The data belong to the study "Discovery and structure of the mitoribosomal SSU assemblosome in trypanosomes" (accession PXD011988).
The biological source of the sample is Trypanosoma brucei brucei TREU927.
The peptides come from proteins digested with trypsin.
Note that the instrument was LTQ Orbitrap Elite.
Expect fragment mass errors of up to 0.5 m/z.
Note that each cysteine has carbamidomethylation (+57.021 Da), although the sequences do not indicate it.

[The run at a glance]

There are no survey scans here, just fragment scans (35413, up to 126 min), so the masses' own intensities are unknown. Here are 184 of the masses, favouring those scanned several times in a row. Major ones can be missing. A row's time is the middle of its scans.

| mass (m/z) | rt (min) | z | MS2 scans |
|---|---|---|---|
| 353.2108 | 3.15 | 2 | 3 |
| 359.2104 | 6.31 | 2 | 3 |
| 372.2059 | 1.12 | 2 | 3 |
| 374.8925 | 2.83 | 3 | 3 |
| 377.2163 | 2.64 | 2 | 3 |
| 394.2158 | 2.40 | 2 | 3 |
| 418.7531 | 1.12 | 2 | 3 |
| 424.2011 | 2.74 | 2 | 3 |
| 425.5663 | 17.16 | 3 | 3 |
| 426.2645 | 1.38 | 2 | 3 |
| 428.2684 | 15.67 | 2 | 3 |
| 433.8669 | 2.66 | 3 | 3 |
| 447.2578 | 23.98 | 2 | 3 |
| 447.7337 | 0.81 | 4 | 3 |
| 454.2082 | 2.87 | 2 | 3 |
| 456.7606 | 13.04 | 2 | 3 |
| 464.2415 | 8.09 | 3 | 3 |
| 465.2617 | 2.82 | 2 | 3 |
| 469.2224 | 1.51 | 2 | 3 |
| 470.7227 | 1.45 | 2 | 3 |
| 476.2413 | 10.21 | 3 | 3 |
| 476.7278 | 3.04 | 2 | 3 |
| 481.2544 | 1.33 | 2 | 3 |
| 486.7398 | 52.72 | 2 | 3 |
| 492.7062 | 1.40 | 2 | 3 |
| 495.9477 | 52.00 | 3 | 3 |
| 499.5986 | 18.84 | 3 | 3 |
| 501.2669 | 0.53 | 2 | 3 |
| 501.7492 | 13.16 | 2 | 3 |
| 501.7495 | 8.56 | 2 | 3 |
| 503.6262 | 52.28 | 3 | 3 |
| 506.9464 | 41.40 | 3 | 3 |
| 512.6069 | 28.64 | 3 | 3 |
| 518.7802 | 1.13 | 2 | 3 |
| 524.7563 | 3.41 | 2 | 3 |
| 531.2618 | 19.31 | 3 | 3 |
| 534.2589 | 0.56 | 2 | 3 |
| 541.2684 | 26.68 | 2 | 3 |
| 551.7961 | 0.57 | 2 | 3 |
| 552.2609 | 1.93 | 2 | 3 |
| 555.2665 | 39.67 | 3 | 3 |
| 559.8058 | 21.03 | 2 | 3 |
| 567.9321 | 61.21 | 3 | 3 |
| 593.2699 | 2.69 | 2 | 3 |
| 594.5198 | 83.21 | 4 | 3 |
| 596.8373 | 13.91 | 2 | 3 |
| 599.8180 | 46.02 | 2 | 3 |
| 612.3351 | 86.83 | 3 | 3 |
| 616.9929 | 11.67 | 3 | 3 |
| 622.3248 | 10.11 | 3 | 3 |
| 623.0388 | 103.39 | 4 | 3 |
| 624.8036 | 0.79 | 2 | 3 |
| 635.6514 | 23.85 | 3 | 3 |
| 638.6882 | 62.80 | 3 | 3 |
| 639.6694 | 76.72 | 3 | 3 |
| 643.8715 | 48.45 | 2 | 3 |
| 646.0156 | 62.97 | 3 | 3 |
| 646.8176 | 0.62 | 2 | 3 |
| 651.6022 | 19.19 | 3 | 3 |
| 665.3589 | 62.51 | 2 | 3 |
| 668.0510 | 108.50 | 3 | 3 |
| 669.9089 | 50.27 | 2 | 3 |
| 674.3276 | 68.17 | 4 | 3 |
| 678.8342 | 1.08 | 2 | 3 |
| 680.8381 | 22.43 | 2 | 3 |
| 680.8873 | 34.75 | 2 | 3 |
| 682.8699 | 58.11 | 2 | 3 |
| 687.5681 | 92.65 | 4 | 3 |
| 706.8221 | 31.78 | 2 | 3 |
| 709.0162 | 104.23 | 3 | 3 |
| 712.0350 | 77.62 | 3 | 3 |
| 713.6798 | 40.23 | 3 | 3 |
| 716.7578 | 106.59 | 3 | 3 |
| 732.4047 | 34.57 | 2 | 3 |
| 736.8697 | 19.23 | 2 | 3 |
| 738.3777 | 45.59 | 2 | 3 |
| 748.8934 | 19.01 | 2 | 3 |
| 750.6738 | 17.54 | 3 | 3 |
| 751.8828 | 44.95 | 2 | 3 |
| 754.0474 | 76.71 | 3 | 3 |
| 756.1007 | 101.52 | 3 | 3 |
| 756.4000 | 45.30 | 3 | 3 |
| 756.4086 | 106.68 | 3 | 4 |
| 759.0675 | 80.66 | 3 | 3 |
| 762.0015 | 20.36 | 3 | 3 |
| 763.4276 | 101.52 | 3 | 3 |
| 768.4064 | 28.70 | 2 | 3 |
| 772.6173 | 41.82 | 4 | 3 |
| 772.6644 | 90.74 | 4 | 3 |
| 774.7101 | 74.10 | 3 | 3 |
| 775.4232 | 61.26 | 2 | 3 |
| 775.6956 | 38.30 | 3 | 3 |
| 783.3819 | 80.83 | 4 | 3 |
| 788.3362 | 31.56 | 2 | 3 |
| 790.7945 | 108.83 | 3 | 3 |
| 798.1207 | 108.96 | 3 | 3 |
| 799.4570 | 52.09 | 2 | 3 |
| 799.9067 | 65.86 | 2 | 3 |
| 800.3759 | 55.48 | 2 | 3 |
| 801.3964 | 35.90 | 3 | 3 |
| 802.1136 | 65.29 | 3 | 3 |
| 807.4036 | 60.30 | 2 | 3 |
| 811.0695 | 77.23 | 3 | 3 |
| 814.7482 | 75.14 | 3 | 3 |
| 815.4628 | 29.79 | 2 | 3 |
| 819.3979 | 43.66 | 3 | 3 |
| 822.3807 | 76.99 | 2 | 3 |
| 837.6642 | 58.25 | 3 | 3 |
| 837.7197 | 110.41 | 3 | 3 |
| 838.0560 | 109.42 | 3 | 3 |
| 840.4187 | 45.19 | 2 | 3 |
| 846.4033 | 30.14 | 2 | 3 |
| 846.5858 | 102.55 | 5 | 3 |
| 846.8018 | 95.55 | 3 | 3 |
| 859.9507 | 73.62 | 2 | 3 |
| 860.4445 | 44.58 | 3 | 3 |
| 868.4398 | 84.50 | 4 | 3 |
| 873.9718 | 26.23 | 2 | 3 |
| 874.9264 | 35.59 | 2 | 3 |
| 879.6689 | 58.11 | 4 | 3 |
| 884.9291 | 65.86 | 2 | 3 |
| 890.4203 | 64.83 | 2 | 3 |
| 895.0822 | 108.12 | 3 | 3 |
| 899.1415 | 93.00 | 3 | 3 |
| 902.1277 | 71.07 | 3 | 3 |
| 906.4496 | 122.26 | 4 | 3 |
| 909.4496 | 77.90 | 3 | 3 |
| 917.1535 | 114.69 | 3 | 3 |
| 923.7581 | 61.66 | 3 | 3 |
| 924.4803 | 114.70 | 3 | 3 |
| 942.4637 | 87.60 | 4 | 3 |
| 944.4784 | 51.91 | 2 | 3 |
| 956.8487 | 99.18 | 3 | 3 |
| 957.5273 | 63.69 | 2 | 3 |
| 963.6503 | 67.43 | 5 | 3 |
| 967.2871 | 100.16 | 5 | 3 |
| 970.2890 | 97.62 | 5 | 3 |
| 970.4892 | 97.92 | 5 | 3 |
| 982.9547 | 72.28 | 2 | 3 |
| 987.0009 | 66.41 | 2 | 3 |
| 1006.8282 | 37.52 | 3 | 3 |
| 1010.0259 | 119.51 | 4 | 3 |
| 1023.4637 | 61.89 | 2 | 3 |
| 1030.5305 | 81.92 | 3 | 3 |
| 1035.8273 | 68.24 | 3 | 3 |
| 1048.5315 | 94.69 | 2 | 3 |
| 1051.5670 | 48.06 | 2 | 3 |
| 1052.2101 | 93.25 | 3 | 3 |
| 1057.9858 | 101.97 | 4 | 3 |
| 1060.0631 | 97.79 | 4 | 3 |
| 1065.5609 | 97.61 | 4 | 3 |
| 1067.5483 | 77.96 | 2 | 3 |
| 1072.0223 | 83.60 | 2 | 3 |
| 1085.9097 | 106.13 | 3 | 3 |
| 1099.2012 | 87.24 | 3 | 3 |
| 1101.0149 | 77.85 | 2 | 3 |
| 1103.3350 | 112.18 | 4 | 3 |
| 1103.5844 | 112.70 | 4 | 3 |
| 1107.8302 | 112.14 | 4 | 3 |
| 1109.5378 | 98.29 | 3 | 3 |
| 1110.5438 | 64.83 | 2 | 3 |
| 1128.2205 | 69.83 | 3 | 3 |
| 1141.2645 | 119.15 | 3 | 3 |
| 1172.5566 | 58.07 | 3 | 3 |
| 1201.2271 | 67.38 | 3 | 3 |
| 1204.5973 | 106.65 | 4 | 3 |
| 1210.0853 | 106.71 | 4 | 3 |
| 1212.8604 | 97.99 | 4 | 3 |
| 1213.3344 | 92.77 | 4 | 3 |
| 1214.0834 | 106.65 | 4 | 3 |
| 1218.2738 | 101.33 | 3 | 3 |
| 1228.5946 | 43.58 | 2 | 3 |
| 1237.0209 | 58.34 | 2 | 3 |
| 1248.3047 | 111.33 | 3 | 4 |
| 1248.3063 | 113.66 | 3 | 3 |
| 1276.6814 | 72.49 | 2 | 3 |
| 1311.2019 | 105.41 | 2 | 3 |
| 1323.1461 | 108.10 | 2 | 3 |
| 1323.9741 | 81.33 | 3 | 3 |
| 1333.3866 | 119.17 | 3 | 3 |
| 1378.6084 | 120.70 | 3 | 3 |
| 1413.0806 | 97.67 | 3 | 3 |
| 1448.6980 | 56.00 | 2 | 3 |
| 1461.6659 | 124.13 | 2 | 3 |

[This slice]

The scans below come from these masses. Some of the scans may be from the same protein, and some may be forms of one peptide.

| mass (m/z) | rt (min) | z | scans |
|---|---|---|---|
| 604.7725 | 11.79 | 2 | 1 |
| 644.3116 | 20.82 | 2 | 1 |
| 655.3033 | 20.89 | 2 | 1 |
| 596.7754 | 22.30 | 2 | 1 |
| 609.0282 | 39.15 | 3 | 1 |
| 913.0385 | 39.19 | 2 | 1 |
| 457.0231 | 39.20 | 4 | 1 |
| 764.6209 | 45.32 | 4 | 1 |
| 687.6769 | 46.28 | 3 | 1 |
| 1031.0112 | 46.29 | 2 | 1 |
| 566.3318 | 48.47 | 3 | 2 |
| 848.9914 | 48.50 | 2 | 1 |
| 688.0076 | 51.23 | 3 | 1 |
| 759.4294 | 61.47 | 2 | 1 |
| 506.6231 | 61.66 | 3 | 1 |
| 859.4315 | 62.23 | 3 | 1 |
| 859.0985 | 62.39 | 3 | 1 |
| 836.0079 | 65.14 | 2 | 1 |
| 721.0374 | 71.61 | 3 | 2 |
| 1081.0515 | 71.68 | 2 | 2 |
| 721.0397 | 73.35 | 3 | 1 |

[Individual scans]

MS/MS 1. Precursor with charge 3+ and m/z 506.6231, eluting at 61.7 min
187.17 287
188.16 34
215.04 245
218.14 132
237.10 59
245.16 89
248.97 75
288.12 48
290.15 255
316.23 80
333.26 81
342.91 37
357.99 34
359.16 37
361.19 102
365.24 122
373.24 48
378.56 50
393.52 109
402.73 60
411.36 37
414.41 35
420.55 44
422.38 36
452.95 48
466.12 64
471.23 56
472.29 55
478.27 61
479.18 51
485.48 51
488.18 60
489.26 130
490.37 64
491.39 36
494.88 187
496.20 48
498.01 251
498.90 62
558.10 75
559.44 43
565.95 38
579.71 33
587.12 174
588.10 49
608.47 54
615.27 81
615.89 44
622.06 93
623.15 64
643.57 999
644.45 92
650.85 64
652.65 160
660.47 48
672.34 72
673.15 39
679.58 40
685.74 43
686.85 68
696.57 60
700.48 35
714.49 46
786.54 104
Peaks accounted for: 373.24 = y3 +VVR; 559.44 = y5 +DA; 660.47 = y6 +T; 402.73 = y8(2+) +SG; 652.65 = y13(2+); 215.04 = b2 +TL; 615.27 = b6; 714.49 = b7 +V; 643.57 = y13-H2O(2+); 187.17 = a2 or y3(2+)
Candidates, best first:
#1 TLLSSLVSGTDAVVR (98%)

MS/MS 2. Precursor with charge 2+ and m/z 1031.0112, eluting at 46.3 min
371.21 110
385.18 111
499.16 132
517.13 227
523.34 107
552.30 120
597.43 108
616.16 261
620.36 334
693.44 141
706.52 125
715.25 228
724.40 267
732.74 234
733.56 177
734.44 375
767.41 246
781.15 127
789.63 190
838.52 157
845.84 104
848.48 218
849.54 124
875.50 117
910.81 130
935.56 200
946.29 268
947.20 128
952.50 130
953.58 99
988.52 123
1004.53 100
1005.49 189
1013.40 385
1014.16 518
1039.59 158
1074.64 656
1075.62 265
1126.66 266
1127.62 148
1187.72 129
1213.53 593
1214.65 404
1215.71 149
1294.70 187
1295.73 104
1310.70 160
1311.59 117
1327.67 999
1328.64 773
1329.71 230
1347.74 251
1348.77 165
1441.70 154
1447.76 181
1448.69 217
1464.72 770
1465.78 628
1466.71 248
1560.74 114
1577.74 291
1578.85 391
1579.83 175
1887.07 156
Peaks accounted for: 620.36 = y5; 767.41 = y6 +F; 838.52 = y7 +A; 952.50 = y8 +N; 1039.59 = y9 +S; 1126.66 = y10 +S; 1213.53 = y11 +S; 1327.67 = y12 +N; 1464.72 = y13 +H; 1577.74 = y14 +L; 789.63 = y14(2+); 946.29 = y17(2+) +AEI; 371.21 = b4; 597.43 = b6 +IL; 734.44 = b7 +H; 848.48 = b8 +N; 935.56 = b9 +S; 1294.70 = b13; 1441.70 = b14 +F; 1887.07 = b18; 1310.70 = y12-NH3; 1447.76 = y13-NH3; 1560.74 = y14-NH3; 1004.53 = b10-H2O; 1005.49 = b10-NH3; 706.52 = a7; 849.54 = b8 isotope; 953.58 = y8 isotope; 1127.62 = y10 isotope; 1214.65 = y11 isotope; 1295.73 = b13 isotope; 1311.59 = y12-NH3 isotope; 1328.64 = y12 isotope; 1465.78 = y13 isotope
Candidates, best first:
#1 AVAEILHNSSSNAFSNMLR (99%)

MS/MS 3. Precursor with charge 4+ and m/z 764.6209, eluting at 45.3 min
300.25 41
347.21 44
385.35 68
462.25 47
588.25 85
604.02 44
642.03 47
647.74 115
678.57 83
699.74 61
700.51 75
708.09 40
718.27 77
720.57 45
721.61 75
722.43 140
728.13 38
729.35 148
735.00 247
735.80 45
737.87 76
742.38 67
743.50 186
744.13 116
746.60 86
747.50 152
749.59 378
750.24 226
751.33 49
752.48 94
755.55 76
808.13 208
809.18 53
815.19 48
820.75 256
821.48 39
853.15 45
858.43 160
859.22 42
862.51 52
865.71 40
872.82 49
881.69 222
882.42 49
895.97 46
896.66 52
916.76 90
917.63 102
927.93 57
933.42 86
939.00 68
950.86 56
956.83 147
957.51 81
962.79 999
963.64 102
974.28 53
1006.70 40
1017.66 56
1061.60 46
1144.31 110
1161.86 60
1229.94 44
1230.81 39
Peaks accounted for: 347.21 = y3 +TAR; 462.25 = y4 +D; 300.25 = y5(2+) +H; 385.35 = y7(2+) +GL; 642.03 = y11(2+); 808.13 = y14(2+) +SNM; 881.69 = y15(2+) +F; 588.25 = y15(3+); 916.76 = y16(2+) +A; 1017.66 = y18(2+) +SN; 820.75 = y22(3+); 858.43 = y23(3+) +L; 962.79 = y26(3+) +AEI; 647.74 = b13(2+); 721.61 = b14(2+) +F; 1144.31 = b21(2+); 752.48 = y7-NH3
Candidates, best first:
#1 AVAEILHNSSSNAFSNMLREN(+0.98)GLHDTAR (85%)

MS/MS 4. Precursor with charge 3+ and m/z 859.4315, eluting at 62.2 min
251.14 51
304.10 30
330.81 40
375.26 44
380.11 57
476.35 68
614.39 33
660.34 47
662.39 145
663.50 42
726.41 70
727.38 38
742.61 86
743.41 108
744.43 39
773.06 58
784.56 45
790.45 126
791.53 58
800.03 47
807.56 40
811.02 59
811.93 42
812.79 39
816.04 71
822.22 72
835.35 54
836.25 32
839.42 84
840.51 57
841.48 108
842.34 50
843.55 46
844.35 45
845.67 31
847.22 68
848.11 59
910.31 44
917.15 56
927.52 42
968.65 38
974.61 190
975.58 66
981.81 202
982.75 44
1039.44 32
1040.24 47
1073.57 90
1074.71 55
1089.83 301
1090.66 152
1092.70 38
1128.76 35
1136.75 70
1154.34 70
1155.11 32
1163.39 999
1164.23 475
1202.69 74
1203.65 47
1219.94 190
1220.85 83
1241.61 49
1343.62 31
Peaks accounted for: 304.10 = y2 +ER; 660.34 = y5 +ARE; 742.61 = y12(2+); 800.03 = y13(2+) +D; 917.15 = y15(2+) +YA; 981.81 = y16(2+) +E; 1089.83 = y18(2+) +TD; 1163.39 = y19(2+) +F; 1219.94 = y20(2+) +L; 251.14 = b2 +HL; 614.39 = b5 +FTD; 743.41 = b6 +E; 1136.75 = b19(2+); 380.11 = b3-H2O; 744.43 = b6 isotope
Candidates, best first:
#1 HLFTDEYADQLQLILDAREER via the M+1 peak (99%)

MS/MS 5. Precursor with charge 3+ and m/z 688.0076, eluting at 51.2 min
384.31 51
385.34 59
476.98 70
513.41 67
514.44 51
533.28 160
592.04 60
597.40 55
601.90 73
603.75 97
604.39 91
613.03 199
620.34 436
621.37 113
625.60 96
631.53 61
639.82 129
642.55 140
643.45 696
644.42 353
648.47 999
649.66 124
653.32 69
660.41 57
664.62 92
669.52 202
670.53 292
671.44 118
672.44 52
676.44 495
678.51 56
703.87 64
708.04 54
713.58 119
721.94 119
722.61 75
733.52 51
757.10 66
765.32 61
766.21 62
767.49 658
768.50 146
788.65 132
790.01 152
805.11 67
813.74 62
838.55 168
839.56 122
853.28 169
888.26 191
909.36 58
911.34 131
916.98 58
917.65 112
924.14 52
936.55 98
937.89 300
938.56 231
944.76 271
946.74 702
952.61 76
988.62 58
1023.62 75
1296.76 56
Compared with scan 2, the neutral mass is about 0.99 Da heavier. Recurring here: that scan's b6, y5, y6, y7, y8, y14(2+) and y17(2+).
Peaks accounted for: 533.28 = y4; 620.34 = y5 +S; 767.49 = y6 +F; 384.31 = y6(2+); 838.55 = y7 +A; 952.61 = y8 +N; 476.98 = y8(2+); 733.52 = y13(2+); 790.01 = y14(2+) +L; 911.34 = y16(2+) +EI; 946.74 = y17(2+) +A; 631.53 = y17(3+); 597.40 = b6; 936.55 = b9 +HN(+0.98)S; 1023.62 = b10 +S; 613.03 = b12(2+) +SN; 648.47 = b13(2+) +A; 721.94 = b14(2+) +F; 765.32 = b15(2+) +S; 888.26 = b17(2+) +NM; 944.76 = b18(2+) +L; 603.75 = b12-H2O(2+); 664.62 = y18(3+) or y12(2+); 621.37 = y5 isotope; 768.50 = y6 isotope
Candidates, best first:
#1 AVAEILHN(+0.98)SSSNAFSNMLR (90%)
#2 AVAEILHNSSSN(+0.98)AFSNMLR (5%)
The peaks do not settle the modification site.

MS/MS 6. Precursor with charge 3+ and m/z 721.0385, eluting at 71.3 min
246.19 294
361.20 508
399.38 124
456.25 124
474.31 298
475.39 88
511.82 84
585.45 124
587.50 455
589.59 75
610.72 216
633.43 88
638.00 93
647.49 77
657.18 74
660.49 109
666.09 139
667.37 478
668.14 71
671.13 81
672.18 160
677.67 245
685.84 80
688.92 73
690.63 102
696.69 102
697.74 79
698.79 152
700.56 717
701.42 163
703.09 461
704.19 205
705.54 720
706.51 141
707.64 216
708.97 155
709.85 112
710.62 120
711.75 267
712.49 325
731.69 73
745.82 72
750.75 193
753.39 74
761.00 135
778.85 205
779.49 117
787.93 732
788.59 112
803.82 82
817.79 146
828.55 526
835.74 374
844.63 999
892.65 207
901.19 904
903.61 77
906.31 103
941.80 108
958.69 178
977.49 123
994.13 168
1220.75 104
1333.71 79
Peaks accounted for: 246.19 = y2 +AR; 361.20 = y3 +D; 474.31 = y4 +L; 587.50 = y5 +I; 700.56 = y6 +L; 828.55 = y7 +Q; 906.31 = b7; 977.49 = b8 +A; 610.72 = b10(2+) +DQ; 1333.71 = b11 +L; 667.37 = b11(2+); 731.69 = b12(2+) +Q; 787.93 = b13(2+) +L; 844.63 = b14(2+) +I; 901.19 = b15(2+) +L; 958.69 = b16(2+) +D; 994.13 = b17(2+) +A; 456.25 = y4-H2O; 835.74 = b14-H2O(2+); 475.39 = y4 isotope; 701.42 = y6 isotope
Candidates, best first:
#1 HLFTDEYADQLQLILDAR (99%)

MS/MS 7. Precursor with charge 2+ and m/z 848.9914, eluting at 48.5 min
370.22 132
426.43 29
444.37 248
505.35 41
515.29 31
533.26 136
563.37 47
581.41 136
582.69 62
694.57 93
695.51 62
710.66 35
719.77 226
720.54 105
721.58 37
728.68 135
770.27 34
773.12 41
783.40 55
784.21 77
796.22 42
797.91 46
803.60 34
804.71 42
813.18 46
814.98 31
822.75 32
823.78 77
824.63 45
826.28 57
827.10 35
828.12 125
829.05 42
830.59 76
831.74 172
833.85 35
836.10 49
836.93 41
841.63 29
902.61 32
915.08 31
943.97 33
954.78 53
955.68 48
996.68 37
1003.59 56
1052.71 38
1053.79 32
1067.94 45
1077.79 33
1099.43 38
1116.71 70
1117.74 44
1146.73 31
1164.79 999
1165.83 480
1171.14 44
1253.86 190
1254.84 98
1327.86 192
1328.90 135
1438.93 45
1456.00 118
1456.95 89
Peaks accounted for: 444.37 = y4; 581.41 = y5 +H; 694.57 = y6 +L; 841.63 = y7 +F; 954.78 = y8 +I; 1164.79 = y10 +PL; 1327.86 = y11 +Y; 1456.00 = y12 +Q; 728.68 = y12(2+); 370.22 = b3 +LQQ; 533.26 = b4 +Y; 1003.59 = b8; 1116.71 = b9 +L; 1253.86 = b10 +H; 426.43 = y4-H2O; 563.37 = y5-H2O; 1146.73 = y10-H2O; 1438.93 = y12-NH3; 719.77 = y12-H2O(2+); 515.29 = b4-H2O; 505.35 = a4; 1117.74 = b9 isotope; 1165.83 = y10 isotope; 1254.84 = b10 isotope; 1328.90 = y11 isotope; 1456.95 = y12 isotope
Candidates, best first:
#1 LQQYPLIFLHPTVK (99%)

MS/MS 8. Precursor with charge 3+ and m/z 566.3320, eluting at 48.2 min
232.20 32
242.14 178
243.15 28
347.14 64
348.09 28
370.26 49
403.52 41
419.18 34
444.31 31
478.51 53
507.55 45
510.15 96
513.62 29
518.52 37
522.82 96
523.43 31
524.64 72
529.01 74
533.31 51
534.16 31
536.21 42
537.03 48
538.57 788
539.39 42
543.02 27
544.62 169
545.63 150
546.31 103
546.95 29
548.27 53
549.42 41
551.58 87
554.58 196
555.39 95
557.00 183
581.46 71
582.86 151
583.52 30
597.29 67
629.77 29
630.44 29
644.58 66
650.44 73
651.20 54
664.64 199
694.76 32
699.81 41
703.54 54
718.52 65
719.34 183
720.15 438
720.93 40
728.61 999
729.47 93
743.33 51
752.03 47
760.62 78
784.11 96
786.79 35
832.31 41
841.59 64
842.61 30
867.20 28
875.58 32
The same neutral mass as scan 7, in a different charge state and at about the same time. The peaks in common include that scan's b3, b4, y4, y5, y7 and y12(2+).
Peaks accounted for: 347.14 = y3 +TVK; 444.31 = y4 +P; 581.46 = y5 +H; 841.59 = y7 +FL; 582.86 = y10(2+) +PLI; 664.64 = y11(2+) +Y; 728.61 = y12(2+) +Q; 242.14 = b2 +LQ; 370.26 = b3 +Q; 533.31 = b4 +Y; 630.44 = b5 +P; 743.33 = b6 +L; 842.61 = y7 isotope
Candidates, best first:
#1 LQQYPLIFLHPTVK (99%)

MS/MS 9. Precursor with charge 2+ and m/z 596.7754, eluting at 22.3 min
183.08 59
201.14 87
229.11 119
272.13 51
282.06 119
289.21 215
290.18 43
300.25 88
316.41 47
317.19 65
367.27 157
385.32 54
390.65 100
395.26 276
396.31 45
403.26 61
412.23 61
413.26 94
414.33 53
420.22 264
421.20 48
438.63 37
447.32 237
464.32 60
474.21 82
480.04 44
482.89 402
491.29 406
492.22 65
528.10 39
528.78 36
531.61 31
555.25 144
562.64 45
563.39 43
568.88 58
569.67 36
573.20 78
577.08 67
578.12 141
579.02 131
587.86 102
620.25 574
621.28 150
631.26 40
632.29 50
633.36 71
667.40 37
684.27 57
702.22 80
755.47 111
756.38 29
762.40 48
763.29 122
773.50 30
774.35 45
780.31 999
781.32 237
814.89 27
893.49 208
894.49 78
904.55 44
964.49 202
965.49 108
Peaks accounted for: 289.21 = y2 +NR; 420.22 = y3 +M; 491.29 = y4 +A; 620.25 = y5 +E; 780.31 = y6 +C; 390.65 = y6(2+); 893.49 = y7 +L; 447.32 = y7(2+); 964.49 = y8 +A; 482.89 = y8(2+); 229.11 = b2 +EV; 300.25 = b3 +A; 413.26 = b4 +L; 573.20 = b5 +C; 702.22 = b6 +E; 773.50 = b7 +A; 904.55 = b8 +M; 403.26 = y3-NH3; 474.21 = y4-NH3; 762.40 = y6-H2O; 763.29 = y6-NH3; 282.06 = b3-H2O; 395.26 = b4-H2O; 555.25 = b5-H2O; 684.27 = b6-H2O; 755.47 = b7-H2O; 201.14 = a2; 385.32 = a4; 587.86 = precursor-H2O(2+); 396.31 = b4-H2O isotope; 421.20 = y3 isotope; 492.22 = y4 isotope; 621.28 = y5 isotope; 756.38 = b7-H2O isotope; 781.32 = y6 isotope; 894.49 = y7 isotope; 965.49 = y8 isotope
Candidates, best first:
#1 EVALCEAMNR (99%)

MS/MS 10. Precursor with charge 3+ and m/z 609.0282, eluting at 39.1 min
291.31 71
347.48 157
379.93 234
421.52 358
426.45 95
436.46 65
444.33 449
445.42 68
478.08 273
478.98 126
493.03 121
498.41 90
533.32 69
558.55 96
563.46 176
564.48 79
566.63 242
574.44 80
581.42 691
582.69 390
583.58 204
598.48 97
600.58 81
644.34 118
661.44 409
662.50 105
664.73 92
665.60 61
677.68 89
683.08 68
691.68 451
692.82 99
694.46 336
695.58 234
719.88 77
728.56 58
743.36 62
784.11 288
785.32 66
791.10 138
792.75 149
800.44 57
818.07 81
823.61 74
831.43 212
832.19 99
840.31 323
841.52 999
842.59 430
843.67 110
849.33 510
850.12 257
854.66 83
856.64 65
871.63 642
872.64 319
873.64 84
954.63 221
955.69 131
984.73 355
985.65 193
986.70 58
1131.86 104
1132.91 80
Relative to scan 8, the neutral mass is about 128.09 Da heavier. Shared peaks include scan 8's y4, y5, y7, y10(2+), y11(2+) and y12(2+). Moved by the same mass: scan 8's b3 to 498.41 (b4 here), b4 to 661.44 (b5 here), b6 to 871.63 (b7 here).
Peaks accounted for: 444.33 = y4; 581.42 = y5 +H; 291.31 = y5(2+); 694.46 = y6 +L; 841.52 = y7 +F; 421.52 = y7(2+); 954.63 = y8 +I; 478.08 = y8(2+); 582.69 = y10(2+) +PL; 664.73 = y11(2+) +Y; 728.56 = y12(2+) +Q; 792.75 = y13(2+) +Q; 849.33 = y14(2+) +L; 498.41 = b4; 661.44 = b5 +Y; 379.93 = b6(2+) +P; 871.63 = b7 +L; 436.46 = b7(2+); 984.73 = b8 +I; 493.03 = b8(2+); 1131.86 = b9 +F; 691.68 = b11(2+) +LH; 840.31 = b14(2+) +PTV; 563.46 = y5-H2O; 823.61 = y7-H2O; 644.34 = b5-NH3; 566.63 = b9(2+) or y14(3+); 445.42 = y4 isotope; 564.48 = y5-H2O isotope; 662.50 = b5 isotope; 842.59 = y7 isotope; 872.64 = b7 isotope; 955.69 = y8 isotope; 985.65 = b8 isotope; 1132.91 = b9 isotope
Candidates, best first:
#1 KLQQYPLIFLHPTVK (99%)

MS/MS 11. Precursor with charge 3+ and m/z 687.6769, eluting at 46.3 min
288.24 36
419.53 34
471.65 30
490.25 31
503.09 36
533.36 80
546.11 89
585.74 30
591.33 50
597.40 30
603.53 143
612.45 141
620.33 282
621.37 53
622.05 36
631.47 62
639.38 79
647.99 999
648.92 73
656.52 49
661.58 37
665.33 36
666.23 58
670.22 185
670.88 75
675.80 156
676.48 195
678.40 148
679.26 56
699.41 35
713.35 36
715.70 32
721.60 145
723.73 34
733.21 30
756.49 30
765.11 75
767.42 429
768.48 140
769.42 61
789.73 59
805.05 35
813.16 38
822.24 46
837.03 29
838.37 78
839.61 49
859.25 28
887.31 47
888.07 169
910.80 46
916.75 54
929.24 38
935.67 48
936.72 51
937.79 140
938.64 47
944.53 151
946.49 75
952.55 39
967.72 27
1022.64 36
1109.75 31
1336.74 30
The same neutral mass as scan 2, in a different charge state and at about the same time. Recurring here: scan 2's b6, y5, y6, y7 and y8.
Peaks accounted for: 288.24 = y2 +LR; 533.36 = y4 +NM; 620.33 = y5 +S; 767.42 = y6 +F; 838.37 = y7 +A; 952.55 = y8 +N; 597.40 = b6; 1022.64 = b10; 612.45 = b12(2+) +SN; 647.99 = b13(2+) +A; 721.60 = b14(2+) +F; 765.11 = b15(2+) +S; 937.79 = y17-NH3(2+); 603.53 = b12-H2O(2+); 621.37 = y5 isotope; 768.48 = y6 isotope
Candidates, best first:
#1 AVAEILHNSSSNAFSNMLR (99%)

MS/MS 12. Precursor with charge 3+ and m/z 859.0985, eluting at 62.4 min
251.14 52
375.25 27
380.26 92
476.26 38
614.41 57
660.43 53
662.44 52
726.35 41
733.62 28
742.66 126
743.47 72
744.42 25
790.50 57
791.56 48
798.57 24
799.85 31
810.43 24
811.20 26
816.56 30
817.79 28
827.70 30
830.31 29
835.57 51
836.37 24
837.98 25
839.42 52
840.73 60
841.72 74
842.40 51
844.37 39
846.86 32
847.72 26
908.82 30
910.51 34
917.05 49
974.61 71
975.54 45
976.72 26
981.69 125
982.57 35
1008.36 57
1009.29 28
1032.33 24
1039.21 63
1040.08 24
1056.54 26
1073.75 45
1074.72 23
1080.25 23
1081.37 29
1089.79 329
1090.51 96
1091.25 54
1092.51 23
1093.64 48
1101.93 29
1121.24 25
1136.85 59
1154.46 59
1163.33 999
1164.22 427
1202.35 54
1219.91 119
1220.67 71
Peaks accounted for: 660.43 = y5; 742.66 = y12(2+); 917.05 = y15(2+) +YAD; 981.69 = y16(2+) +E; 1039.21 = y17(2+) +D; 1089.79 = y18(2+) +T; 1163.33 = y19(2+) +F; 1219.91 = y20(2+) +L; 614.41 = b5; 1092.51 = b9; 1136.85 = b19(2+); 380.26 = b3-H2O
Candidates, best first:
#1 HLFTDEYADQLQLILDAREER (99%)

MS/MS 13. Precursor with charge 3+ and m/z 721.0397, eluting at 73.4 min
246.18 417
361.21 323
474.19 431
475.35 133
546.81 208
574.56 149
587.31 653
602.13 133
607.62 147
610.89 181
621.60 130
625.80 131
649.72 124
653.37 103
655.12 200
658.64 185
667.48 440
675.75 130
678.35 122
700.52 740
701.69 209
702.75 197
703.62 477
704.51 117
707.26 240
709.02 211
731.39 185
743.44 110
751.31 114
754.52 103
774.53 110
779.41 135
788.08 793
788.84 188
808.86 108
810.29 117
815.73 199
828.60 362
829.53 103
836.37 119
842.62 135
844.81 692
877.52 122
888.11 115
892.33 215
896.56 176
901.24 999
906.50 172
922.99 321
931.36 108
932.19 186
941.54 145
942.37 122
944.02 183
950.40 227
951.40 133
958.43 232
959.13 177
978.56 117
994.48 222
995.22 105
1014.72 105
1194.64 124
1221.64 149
Same precursor as scan 6, but 2 min later. Recurring here: scan 6's b16(2+), b17(2+), y2, y3, y4, y5, y6 and y7.
Peaks accounted for: 246.18 = y2 +AR; 361.21 = y3 +D; 474.19 = y4 +L; 587.31 = y5 +I; 700.52 = y6 +L; 828.60 = y7 +Q; 941.54 = y8 +L; 774.53 = y13(2+); 743.44 = b6; 906.50 = b7 +Y; 546.81 = b9(2+) +AD; 610.89 = b10(2+) +Q; 667.48 = b11(2+) +L; 731.39 = b12(2+) +Q; 788.08 = b13(2+) +L; 844.81 = b14(2+) +I; 901.24 = b15(2+) +L; 958.43 = b16(2+) +D; 994.48 = b17(2+) +A; 475.35 = y4 isotope; 701.69 = y6 isotope; 829.53 = y7 isotope
Candidates, best first:
#1 HLFTDEYADQLQLILDAR (90%)

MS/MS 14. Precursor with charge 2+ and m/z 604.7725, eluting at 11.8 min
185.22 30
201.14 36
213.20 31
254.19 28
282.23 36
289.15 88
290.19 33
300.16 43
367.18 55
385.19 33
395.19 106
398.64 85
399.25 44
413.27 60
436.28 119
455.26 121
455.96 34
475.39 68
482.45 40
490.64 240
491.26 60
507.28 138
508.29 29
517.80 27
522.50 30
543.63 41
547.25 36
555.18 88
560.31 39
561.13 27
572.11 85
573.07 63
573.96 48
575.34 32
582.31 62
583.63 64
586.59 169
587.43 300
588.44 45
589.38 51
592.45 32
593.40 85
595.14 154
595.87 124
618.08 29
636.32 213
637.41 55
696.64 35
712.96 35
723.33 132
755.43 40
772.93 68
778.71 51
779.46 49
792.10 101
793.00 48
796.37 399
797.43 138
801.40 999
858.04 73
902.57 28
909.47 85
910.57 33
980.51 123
Compared with scan 9, this peptide measures about 15.99 Da heavier. Shared peaks include scan 9's b3, b4 and y2. Moved by the same mass, divided by the ion's charge: scan 9's y3 to 436.28, y4 to 507.28, y5 to 636.32, y6 to 796.37, y6(2+) to 398.64.
Peaks accounted for: 289.15 = y2 +NR; 436.28 = y3 +M(+15.99); 507.28 = y4 +A; 636.32 = y5 +E; 796.37 = y6 +C; 398.64 = y6(2+); 909.47 = y7 +L; 455.26 = y7(2+); 980.51 = y8 +A; 300.16 = b3 +EVA; 413.27 = b4 +L; 282.23 = b3-H2O; 395.19 = b4-H2O; 755.43 = b7-H2O; 201.14 = a2; 385.19 = a4; 595.87 = precursor-H2O(2+); 508.29 = y4 isotope; 637.41 = y5 isotope; 797.43 = y6 isotope; 910.57 = y7 isotope
Candidates, best first:
#1 EVALCEAM(+15.99)NR (99%)

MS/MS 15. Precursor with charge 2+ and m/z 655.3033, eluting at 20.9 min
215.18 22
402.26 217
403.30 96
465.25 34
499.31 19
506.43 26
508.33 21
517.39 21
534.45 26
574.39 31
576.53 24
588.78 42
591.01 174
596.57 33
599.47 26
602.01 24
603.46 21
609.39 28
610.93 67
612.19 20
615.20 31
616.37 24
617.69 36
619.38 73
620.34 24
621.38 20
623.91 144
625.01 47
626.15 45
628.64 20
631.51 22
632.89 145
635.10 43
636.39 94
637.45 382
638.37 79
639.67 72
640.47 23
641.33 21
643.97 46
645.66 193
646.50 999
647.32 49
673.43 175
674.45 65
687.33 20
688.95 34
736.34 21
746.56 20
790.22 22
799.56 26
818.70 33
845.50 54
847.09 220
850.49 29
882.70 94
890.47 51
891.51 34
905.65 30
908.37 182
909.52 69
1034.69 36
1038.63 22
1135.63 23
Peaks accounted for: none made
Candidates, best first: no peptide assigned

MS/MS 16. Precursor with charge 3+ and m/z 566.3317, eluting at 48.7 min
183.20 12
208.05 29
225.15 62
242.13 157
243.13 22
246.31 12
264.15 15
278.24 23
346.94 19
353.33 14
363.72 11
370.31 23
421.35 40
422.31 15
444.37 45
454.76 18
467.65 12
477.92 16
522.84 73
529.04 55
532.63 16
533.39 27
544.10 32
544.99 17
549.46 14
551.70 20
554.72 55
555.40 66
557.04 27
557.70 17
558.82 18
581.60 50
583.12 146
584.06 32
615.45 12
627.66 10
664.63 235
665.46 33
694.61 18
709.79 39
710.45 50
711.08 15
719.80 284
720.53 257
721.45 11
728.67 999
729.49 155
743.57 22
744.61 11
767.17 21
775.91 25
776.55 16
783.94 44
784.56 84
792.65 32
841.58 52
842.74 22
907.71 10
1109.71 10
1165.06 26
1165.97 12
Same precursor as scan 8. Shared peaks include that scan's b4, b6, y4, y5, y7, y10(2+), y11(2+) and y12(2+).
Peaks accounted for: 444.37 = y4; 581.60 = y5 +H; 841.58 = y7 +FL; 421.35 = y7(2+); 583.12 = y10(2+) +PLI; 664.63 = y11(2+) +Y; 728.67 = y12(2+) +Q; 792.65 = y13(2+) +Q; 242.13 = b2 +LQ; 370.31 = b3 +Q; 533.39 = b4 +Y; 743.57 = b6 +PL; 775.91 = b13(2+); 225.15 = b2-NH3; 767.17 = b13-H2O(2+); 719.80 = y12-H2O(2+) or y12-NH3(2+); 744.61 = b6 isotope; 842.74 = y7 isotope
Candidates, best first:
#1 LQQYPLIFLHPTVK (99%)

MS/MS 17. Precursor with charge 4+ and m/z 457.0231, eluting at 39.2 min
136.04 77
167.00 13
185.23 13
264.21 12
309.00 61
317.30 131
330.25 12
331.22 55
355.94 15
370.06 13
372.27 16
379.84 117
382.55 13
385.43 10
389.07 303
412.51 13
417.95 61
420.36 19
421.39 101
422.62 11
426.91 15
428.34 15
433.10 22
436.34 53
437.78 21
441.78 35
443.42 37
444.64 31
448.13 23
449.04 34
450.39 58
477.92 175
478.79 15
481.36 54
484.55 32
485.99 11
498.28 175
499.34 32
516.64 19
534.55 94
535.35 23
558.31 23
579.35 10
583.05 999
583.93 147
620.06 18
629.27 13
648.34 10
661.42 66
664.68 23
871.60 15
Same neutral mass as scan 10, in a different charge state and at about the same time. The peaks in common include that scan's b4, b5, b6(2+), b7(2+), y7(2+), y8(2+), y10(2+) and y11(2+).
Peaks accounted for: 421.39 = y7(2+); 477.92 = y8(2+) +I; 534.55 = y9(2+) +L; 583.05 = y10(2+) +P; 389.07 = y10(3+); 664.68 = y11(2+) +Y; 443.42 = y11(3+); 498.28 = b4; 661.42 = b5 +Y; 331.22 = b5(2+); 379.84 = b6(2+) +P; 436.34 = b7(2+) +L; 481.36 = b4-NH3; 136.04 = imm Y; 499.34 = b4 isotope
Candidates, best first:
#1 KLQQYPLIFLHPTVK (99%)

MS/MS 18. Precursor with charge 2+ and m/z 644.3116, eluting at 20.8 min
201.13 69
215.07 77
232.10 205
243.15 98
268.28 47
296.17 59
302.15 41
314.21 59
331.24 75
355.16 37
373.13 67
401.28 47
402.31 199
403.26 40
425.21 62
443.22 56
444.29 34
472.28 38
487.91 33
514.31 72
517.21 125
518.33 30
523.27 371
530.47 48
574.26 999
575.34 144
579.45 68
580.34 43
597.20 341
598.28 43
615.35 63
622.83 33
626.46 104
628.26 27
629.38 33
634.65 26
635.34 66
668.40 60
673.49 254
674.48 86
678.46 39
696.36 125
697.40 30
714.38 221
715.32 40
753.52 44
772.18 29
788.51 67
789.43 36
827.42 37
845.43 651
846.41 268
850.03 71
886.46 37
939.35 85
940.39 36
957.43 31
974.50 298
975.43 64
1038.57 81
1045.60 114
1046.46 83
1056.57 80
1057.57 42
Peaks accounted for: 232.10 = y2 +GR; 331.24 = y3 +V; 402.31 = y4 +A; 517.21 = y5 +D; 574.26 = y6 +G; 673.49 = y7 +V; 788.51 = y8 +D; 845.43 = y9 +G; 974.50 = y10 +E; 487.91 = y10(2+); 1045.60 = y11 +A; 523.27 = y11(2+); 243.15 = b2 +EL; 443.22 = b4 +AE; 615.35 = b6 +GD; 714.38 = b7 +V; 886.46 = b9 +GD; 1056.57 = b11 +AV; 827.42 = y9-H2O; 296.17 = b3-H2O; 425.21 = b4-H2O; 597.20 = b6-H2O; 696.36 = b7-H2O; 939.35 = b10-H2O; 1038.57 = b11-H2O; 472.28 = a5; 635.34 = precursor-H2O(2+); 403.26 = y4 isotope; 518.33 = y5 isotope; 575.34 = y6 isotope; 598.28 = b6-H2O isotope; 674.48 = y7 isotope; 697.40 = b7-H2O isotope; 715.32 = b7 isotope; 789.43 = y8 isotope; 846.41 = y9 isotope; 940.39 = b10-H2O isotope; 975.43 = y10 isotope; 1046.46 = y11 isotope; 1057.57 = b11 isotope
Candidates, best first:
#1 ELAEGDVGDAVGR (99%)

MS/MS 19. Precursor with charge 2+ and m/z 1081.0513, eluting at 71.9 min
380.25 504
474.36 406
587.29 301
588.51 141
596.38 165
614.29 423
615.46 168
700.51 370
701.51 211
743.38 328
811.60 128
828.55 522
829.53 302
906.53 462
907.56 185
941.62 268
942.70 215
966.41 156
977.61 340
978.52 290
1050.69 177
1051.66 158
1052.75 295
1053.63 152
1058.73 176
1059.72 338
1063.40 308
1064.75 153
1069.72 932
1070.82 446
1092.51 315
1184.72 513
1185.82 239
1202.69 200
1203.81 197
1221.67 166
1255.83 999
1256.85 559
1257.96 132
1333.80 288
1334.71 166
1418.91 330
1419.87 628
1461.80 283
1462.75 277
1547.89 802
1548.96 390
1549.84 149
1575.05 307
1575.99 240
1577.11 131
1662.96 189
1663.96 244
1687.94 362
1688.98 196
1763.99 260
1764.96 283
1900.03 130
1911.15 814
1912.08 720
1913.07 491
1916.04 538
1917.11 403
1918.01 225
The same neutral mass as scan 6, in a different charge state. Shared peaks include that scan's b7, b8, b11, y4, y5, y6 and y7.
Peaks accounted for: 474.36 = y4; 587.29 = y5 +I; 700.51 = y6 +L; 828.55 = y7 +Q; 941.62 = y8 +L; 1069.72 = y9 +Q; 1184.72 = y10 +D; 1255.83 = y11 +A; 1418.91 = y12 +Y; 1547.89 = y13 +E; 1662.96 = y14 +D; 1763.99 = y15 +T; 1911.15 = y16 +F; 614.29 = b5; 743.38 = b6 +E; 906.53 = b7 +Y; 977.61 = b8 +A; 1092.51 = b9 +D; 1333.80 = b11 +QL; 1461.80 = b12 +Q; 1687.94 = b14 +LI; 1916.04 = b16 +LD; 811.60 = y7-NH3; 1052.75 = y9-NH3; 380.25 = b3-H2O; 596.38 = b5-H2O; 1202.69 = b10-H2O; 615.46 = b5 isotope; 701.51 = y6 isotope; 829.53 = y7 isotope; 907.56 = b7 isotope; 1053.63 = y9-NH3 isotope; 1070.82 = y9 isotope; 1185.82 = y10 isotope; 1256.85 = y11 isotope; 1334.71 = b11 isotope; 1462.75 = b12 isotope; 1548.96 = y13 isotope; 1688.98 = b14 isotope; 1764.96 = y15 isotope; 1912.08 = y16 isotope; 1917.11 = b16 isotope
Candidates, best first:
#1 HLFTDEYADQLQLILDAR (99%)

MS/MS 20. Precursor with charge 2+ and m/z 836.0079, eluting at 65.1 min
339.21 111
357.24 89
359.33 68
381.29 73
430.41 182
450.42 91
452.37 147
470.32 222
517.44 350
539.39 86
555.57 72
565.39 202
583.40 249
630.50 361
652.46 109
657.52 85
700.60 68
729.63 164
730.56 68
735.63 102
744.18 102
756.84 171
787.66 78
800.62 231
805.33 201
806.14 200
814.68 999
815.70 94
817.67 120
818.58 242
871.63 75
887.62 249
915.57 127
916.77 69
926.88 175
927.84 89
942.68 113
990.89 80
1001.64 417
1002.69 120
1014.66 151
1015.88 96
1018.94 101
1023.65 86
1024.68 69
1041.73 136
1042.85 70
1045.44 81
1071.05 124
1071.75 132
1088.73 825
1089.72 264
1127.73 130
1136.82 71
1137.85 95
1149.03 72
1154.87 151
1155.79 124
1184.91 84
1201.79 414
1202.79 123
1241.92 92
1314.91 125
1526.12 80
Peaks accounted for: 359.33 = y3 +IVK; 430.41 = y4 +A; 517.44 = y5 +S; 630.50 = y6 +L; 729.63 = y7 +V; 800.62 = y8 +A; 887.62 = y9 +S; 1001.64 = y10 +N; 1088.73 = y11 +S; 1201.79 = y12 +L; 1314.91 = y13 +L; 744.18 = y15(2+) +TA; 357.24 = b4; 470.32 = b5 +L; 583.40 = b6 +L; 871.63 = b9 +SNS; 942.68 = b10 +A; 1041.73 = b11 +V; 1154.87 = b12 +L; 1241.92 = b13 +S; 339.21 = b4-H2O; 452.37 = b5-H2O; 565.39 = b6-H2O; 652.46 = b7-H2O; 1023.65 = b11-H2O; 1136.82 = b12-H2O; 555.57 = a6; 730.56 = y7 isotope; 1002.69 = y10 isotope; 1042.85 = b11 isotope; 1089.72 = y11 isotope; 1155.79 = b12 isotope; 1202.79 = y12 isotope
Candidates, best first:
#1 LATALLSNSAVLSAIVK (99%)

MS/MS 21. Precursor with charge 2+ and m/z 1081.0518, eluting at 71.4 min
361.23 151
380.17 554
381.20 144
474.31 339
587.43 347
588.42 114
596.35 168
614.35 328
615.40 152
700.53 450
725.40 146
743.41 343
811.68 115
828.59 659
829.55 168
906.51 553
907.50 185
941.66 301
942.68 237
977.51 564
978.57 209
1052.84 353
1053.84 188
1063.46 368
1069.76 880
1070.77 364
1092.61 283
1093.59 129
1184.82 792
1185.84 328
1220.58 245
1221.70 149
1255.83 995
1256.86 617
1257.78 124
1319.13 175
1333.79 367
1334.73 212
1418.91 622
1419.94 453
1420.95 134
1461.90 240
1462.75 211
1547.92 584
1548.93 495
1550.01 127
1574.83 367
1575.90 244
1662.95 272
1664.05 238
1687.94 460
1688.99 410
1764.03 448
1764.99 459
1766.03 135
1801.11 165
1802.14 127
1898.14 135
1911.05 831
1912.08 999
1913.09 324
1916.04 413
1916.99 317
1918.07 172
Same precursor as scan 19. The peaks in common include that scan's y9, y10, y11, y12, y13, y14, y15 and y16.
Peaks accounted for: 361.23 = y3 +DAR; 474.31 = y4 +L; 587.43 = y5 +I; 700.53 = y6 +L; 828.59 = y7 +Q; 941.66 = y8 +L; 1069.76 = y9 +Q; 1184.82 = y10 +D; 1255.83 = y11 +A; 1418.91 = y12 +Y; 1547.92 = y13 +E; 1662.95 = y14 +D; 1764.03 = y15 +T; 1911.05 = y16 +F; 614.35 = b5; 743.41 = b6 +E; 906.51 = b7 +Y; 977.51 = b8 +A; 1092.61 = b9 +D; 1220.58 = b10 +Q; 1333.79 = b11 +L; 1461.90 = b12 +Q; 1574.83 = b13 +L; 1687.94 = b14 +I; 1801.11 = b15 +L; 1916.04 = b16 +D; 596.35 = b5-H2O; 725.40 = b6-H2O; 1898.14 = b16-H2O; 588.42 = y5 isotope; 615.40 = b5 isotope; 829.55 = y7 isotope; 907.50 = b7 isotope; 978.57 = b8 isotope; 1070.77 = y9 isotope; 1093.59 = b9 isotope; 1185.84 = y10 isotope; 1221.70 = b10 isotope; 1256.86 = y11 isotope; 1334.73 = b11 isotope; 1419.94 = y12 isotope; 1462.75 = b12 isotope; 1548.93 = y13 isotope; 1575.90 = b13 isotope; 1664.05 = y14 isotope; 1688.99 = b14 isotope; 1764.99 = y15 isotope; 1802.14 = b15 isotope; 1912.08 = y16 isotope; 1916.99 = b16 isotope
Candidates, best first:
#1 HLFTDEYADQLQLILDAR (99%)

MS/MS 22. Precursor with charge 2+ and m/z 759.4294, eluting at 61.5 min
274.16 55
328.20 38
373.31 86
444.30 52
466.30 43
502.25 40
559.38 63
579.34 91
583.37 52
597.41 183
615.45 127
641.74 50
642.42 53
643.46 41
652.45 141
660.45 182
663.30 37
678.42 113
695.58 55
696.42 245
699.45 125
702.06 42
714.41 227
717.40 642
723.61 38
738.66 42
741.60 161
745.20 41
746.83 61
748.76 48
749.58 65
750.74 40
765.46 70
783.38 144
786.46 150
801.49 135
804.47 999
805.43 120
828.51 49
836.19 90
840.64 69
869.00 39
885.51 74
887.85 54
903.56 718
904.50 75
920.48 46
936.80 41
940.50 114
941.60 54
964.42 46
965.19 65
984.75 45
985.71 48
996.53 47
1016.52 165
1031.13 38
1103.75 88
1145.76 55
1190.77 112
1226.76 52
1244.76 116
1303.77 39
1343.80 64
Same neutral mass as scan 1, at another charge and at about the same time. The peaks in common include that scan's b6, b7, y3, y5, y6 and y13(2+).
Peaks accounted for: 274.16 = y2 +VR; 373.31 = y3 +V; 444.30 = y4 +A; 559.38 = y5 +D; 660.45 = y6 +T; 717.40 = y7 +G; 804.47 = y8 +S; 903.56 = y9 +V; 1016.52 = y10 +L; 1103.75 = y11 +S; 1190.77 = y12 +S; 1303.77 = y13 +L; 652.45 = y13(2+); 328.20 = b3 +TLL; 502.25 = b5 +SS; 615.45 = b6 +L; 714.41 = b7 +V; 801.49 = b8 +S; 1145.76 = b12; 1244.76 = b13 +V; 1343.80 = b14 +V; 642.42 = y6-H2O; 699.45 = y7-H2O; 786.46 = y8-H2O; 885.51 = y9-H2O; 597.41 = b6-H2O; 696.42 = b7-H2O; 840.64 = b9-H2O; 1226.76 = b13-H2O; 805.43 = y8 isotope; 904.50 = y9 isotope
Candidates, best first:
#1 TLLSSLVSGTDAVVR (99%)

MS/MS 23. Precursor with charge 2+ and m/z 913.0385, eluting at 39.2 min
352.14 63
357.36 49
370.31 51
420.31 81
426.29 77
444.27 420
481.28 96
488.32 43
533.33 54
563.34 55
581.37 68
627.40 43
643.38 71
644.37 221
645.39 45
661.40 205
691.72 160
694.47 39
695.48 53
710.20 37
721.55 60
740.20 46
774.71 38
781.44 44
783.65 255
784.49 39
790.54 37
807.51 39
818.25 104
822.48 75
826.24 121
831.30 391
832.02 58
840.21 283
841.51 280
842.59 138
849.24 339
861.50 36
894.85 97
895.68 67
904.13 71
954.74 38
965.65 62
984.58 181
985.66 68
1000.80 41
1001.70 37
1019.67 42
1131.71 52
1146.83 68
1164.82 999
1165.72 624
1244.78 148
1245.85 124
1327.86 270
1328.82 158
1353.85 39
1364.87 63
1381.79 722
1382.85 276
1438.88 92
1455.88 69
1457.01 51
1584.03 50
The same neutral mass as scan 10, at another charge and at about the same time. Recurring here: scan 10's b9, b11(2+), y4, y5, y6, y7, y8 and y14(2+).
Peaks accounted for: 444.27 = y4; 581.37 = y5 +H; 694.47 = y6 +L; 841.51 = y7 +F; 954.74 = y8 +I; 1164.82 = y10 +PL; 1327.86 = y11 +Y; 1455.88 = y12 +Q; 1584.03 = y13 +Q; 849.24 = y14(2+) +L; 370.31 = b3 +KLQ; 661.40 = b5 +QY; 984.58 = b8 +PLI; 1131.71 = b9 +F; 1244.78 = b10 +L; 1381.79 = b11 +H; 691.72 = b11(2+); 426.29 = y4-H2O; 563.34 = y5-H2O; 1146.83 = y10-H2O; 1438.88 = y12-NH3; 783.65 = y13-H2O(2+); 352.14 = b3-H2O; 481.28 = b4-NH3; 643.38 = b5-H2O; 644.37 = b5-NH3; 1364.87 = b11-NH3; 1353.85 = a11; 840.21 = b14(2+) or y14-H2O(2+); 904.13 = precursor-H2O(2+); 645.39 = b5-NH3 isotope; 842.59 = y7 isotope; 985.66 = b8 isotope; 1165.72 = y10 isotope; 1245.85 = b10 isotope; 1328.82 = y11 isotope; 1382.85 = b11 isotope; 1457.01 = y12 isotope
Candidates, best first:
#1 KLQQYPLIFLHPTVK (99%)

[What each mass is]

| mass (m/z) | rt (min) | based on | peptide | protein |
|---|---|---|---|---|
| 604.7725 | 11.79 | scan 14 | EVALCEAM(+15.99)NR | Uncharacterized protein (Q387C7) |
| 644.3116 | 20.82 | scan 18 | ELAEGDVGDAVGR | Uncharacterized protein (Q387C7) |
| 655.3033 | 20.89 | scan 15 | unknown | - |
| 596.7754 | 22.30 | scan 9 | EVALCEAMNR | Uncharacterized protein (Q387C7) |
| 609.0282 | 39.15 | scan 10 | KLQQYPLIFLHPTVK | Uncharacterized protein (Q387C7) |
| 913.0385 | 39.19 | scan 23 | KLQQYPLIFLHPTVK | Uncharacterized protein (Q387C7) |
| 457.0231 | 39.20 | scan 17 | KLQQYPLIFLHPTVK | Uncharacterized protein (Q387C7) |
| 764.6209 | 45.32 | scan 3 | AVAEILHNSSSNAFSNMLREN(+0.98)GLHDTAR | Uncharacterized protein (Q387C7) |
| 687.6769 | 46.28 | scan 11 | AVAEILHNSSSNAFSNMLR | Uncharacterized protein (Q387C7) |
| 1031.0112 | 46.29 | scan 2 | AVAEILHNSSSNAFSNMLR | Uncharacterized protein (Q387C7) |
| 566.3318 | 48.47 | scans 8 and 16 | LQQYPLIFLHPTVK | Uncharacterized protein (Q387C7) |
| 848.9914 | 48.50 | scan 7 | LQQYPLIFLHPTVK | Uncharacterized protein (Q387C7) |
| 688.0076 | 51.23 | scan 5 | AVAEILHN(+0.98)SSSNAFSNMLR (site uncertain) | Uncharacterized protein (Q387C7) |
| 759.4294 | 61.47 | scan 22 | TLLSSLVSGTDAVVR | Uncharacterized protein (Q387C7) |
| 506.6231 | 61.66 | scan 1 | TLLSSLVSGTDAVVR | Uncharacterized protein (Q387C7) |
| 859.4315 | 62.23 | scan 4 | HLFTDEYADQLQLILDAREER via the M+1 peak | Uncharacterized protein (Q387C7) |
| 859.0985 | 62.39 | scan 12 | HLFTDEYADQLQLILDAREER | Uncharacterized protein (Q387C7) |
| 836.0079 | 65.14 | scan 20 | LATALLSNSAVLSAIVK | Uncharacterized protein (Q387C7) |
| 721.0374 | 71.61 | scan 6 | HLFTDEYADQLQLILDAR | Uncharacterized protein (Q387C7) |
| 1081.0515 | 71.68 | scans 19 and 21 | HLFTDEYADQLQLILDAR | Uncharacterized protein (Q387C7) |
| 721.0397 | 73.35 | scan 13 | HLFTDEYADQLQLILDAR | Uncharacterized protein (Q387C7) |

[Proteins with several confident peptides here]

- Scans 1, 2, 3, 4, 5, 6, 7, 8, 9, 10, 11, 12, 13, 14, 16, 17, 18, 19, 20, 21, 22 and 23: 10 peptides of Uncharacterized protein (Tb11.47.0024, Q387C7). These scans cover residues 358-372, 379-416, 419-431, 440-454, 487-503 and 517-537 of its 874 residues.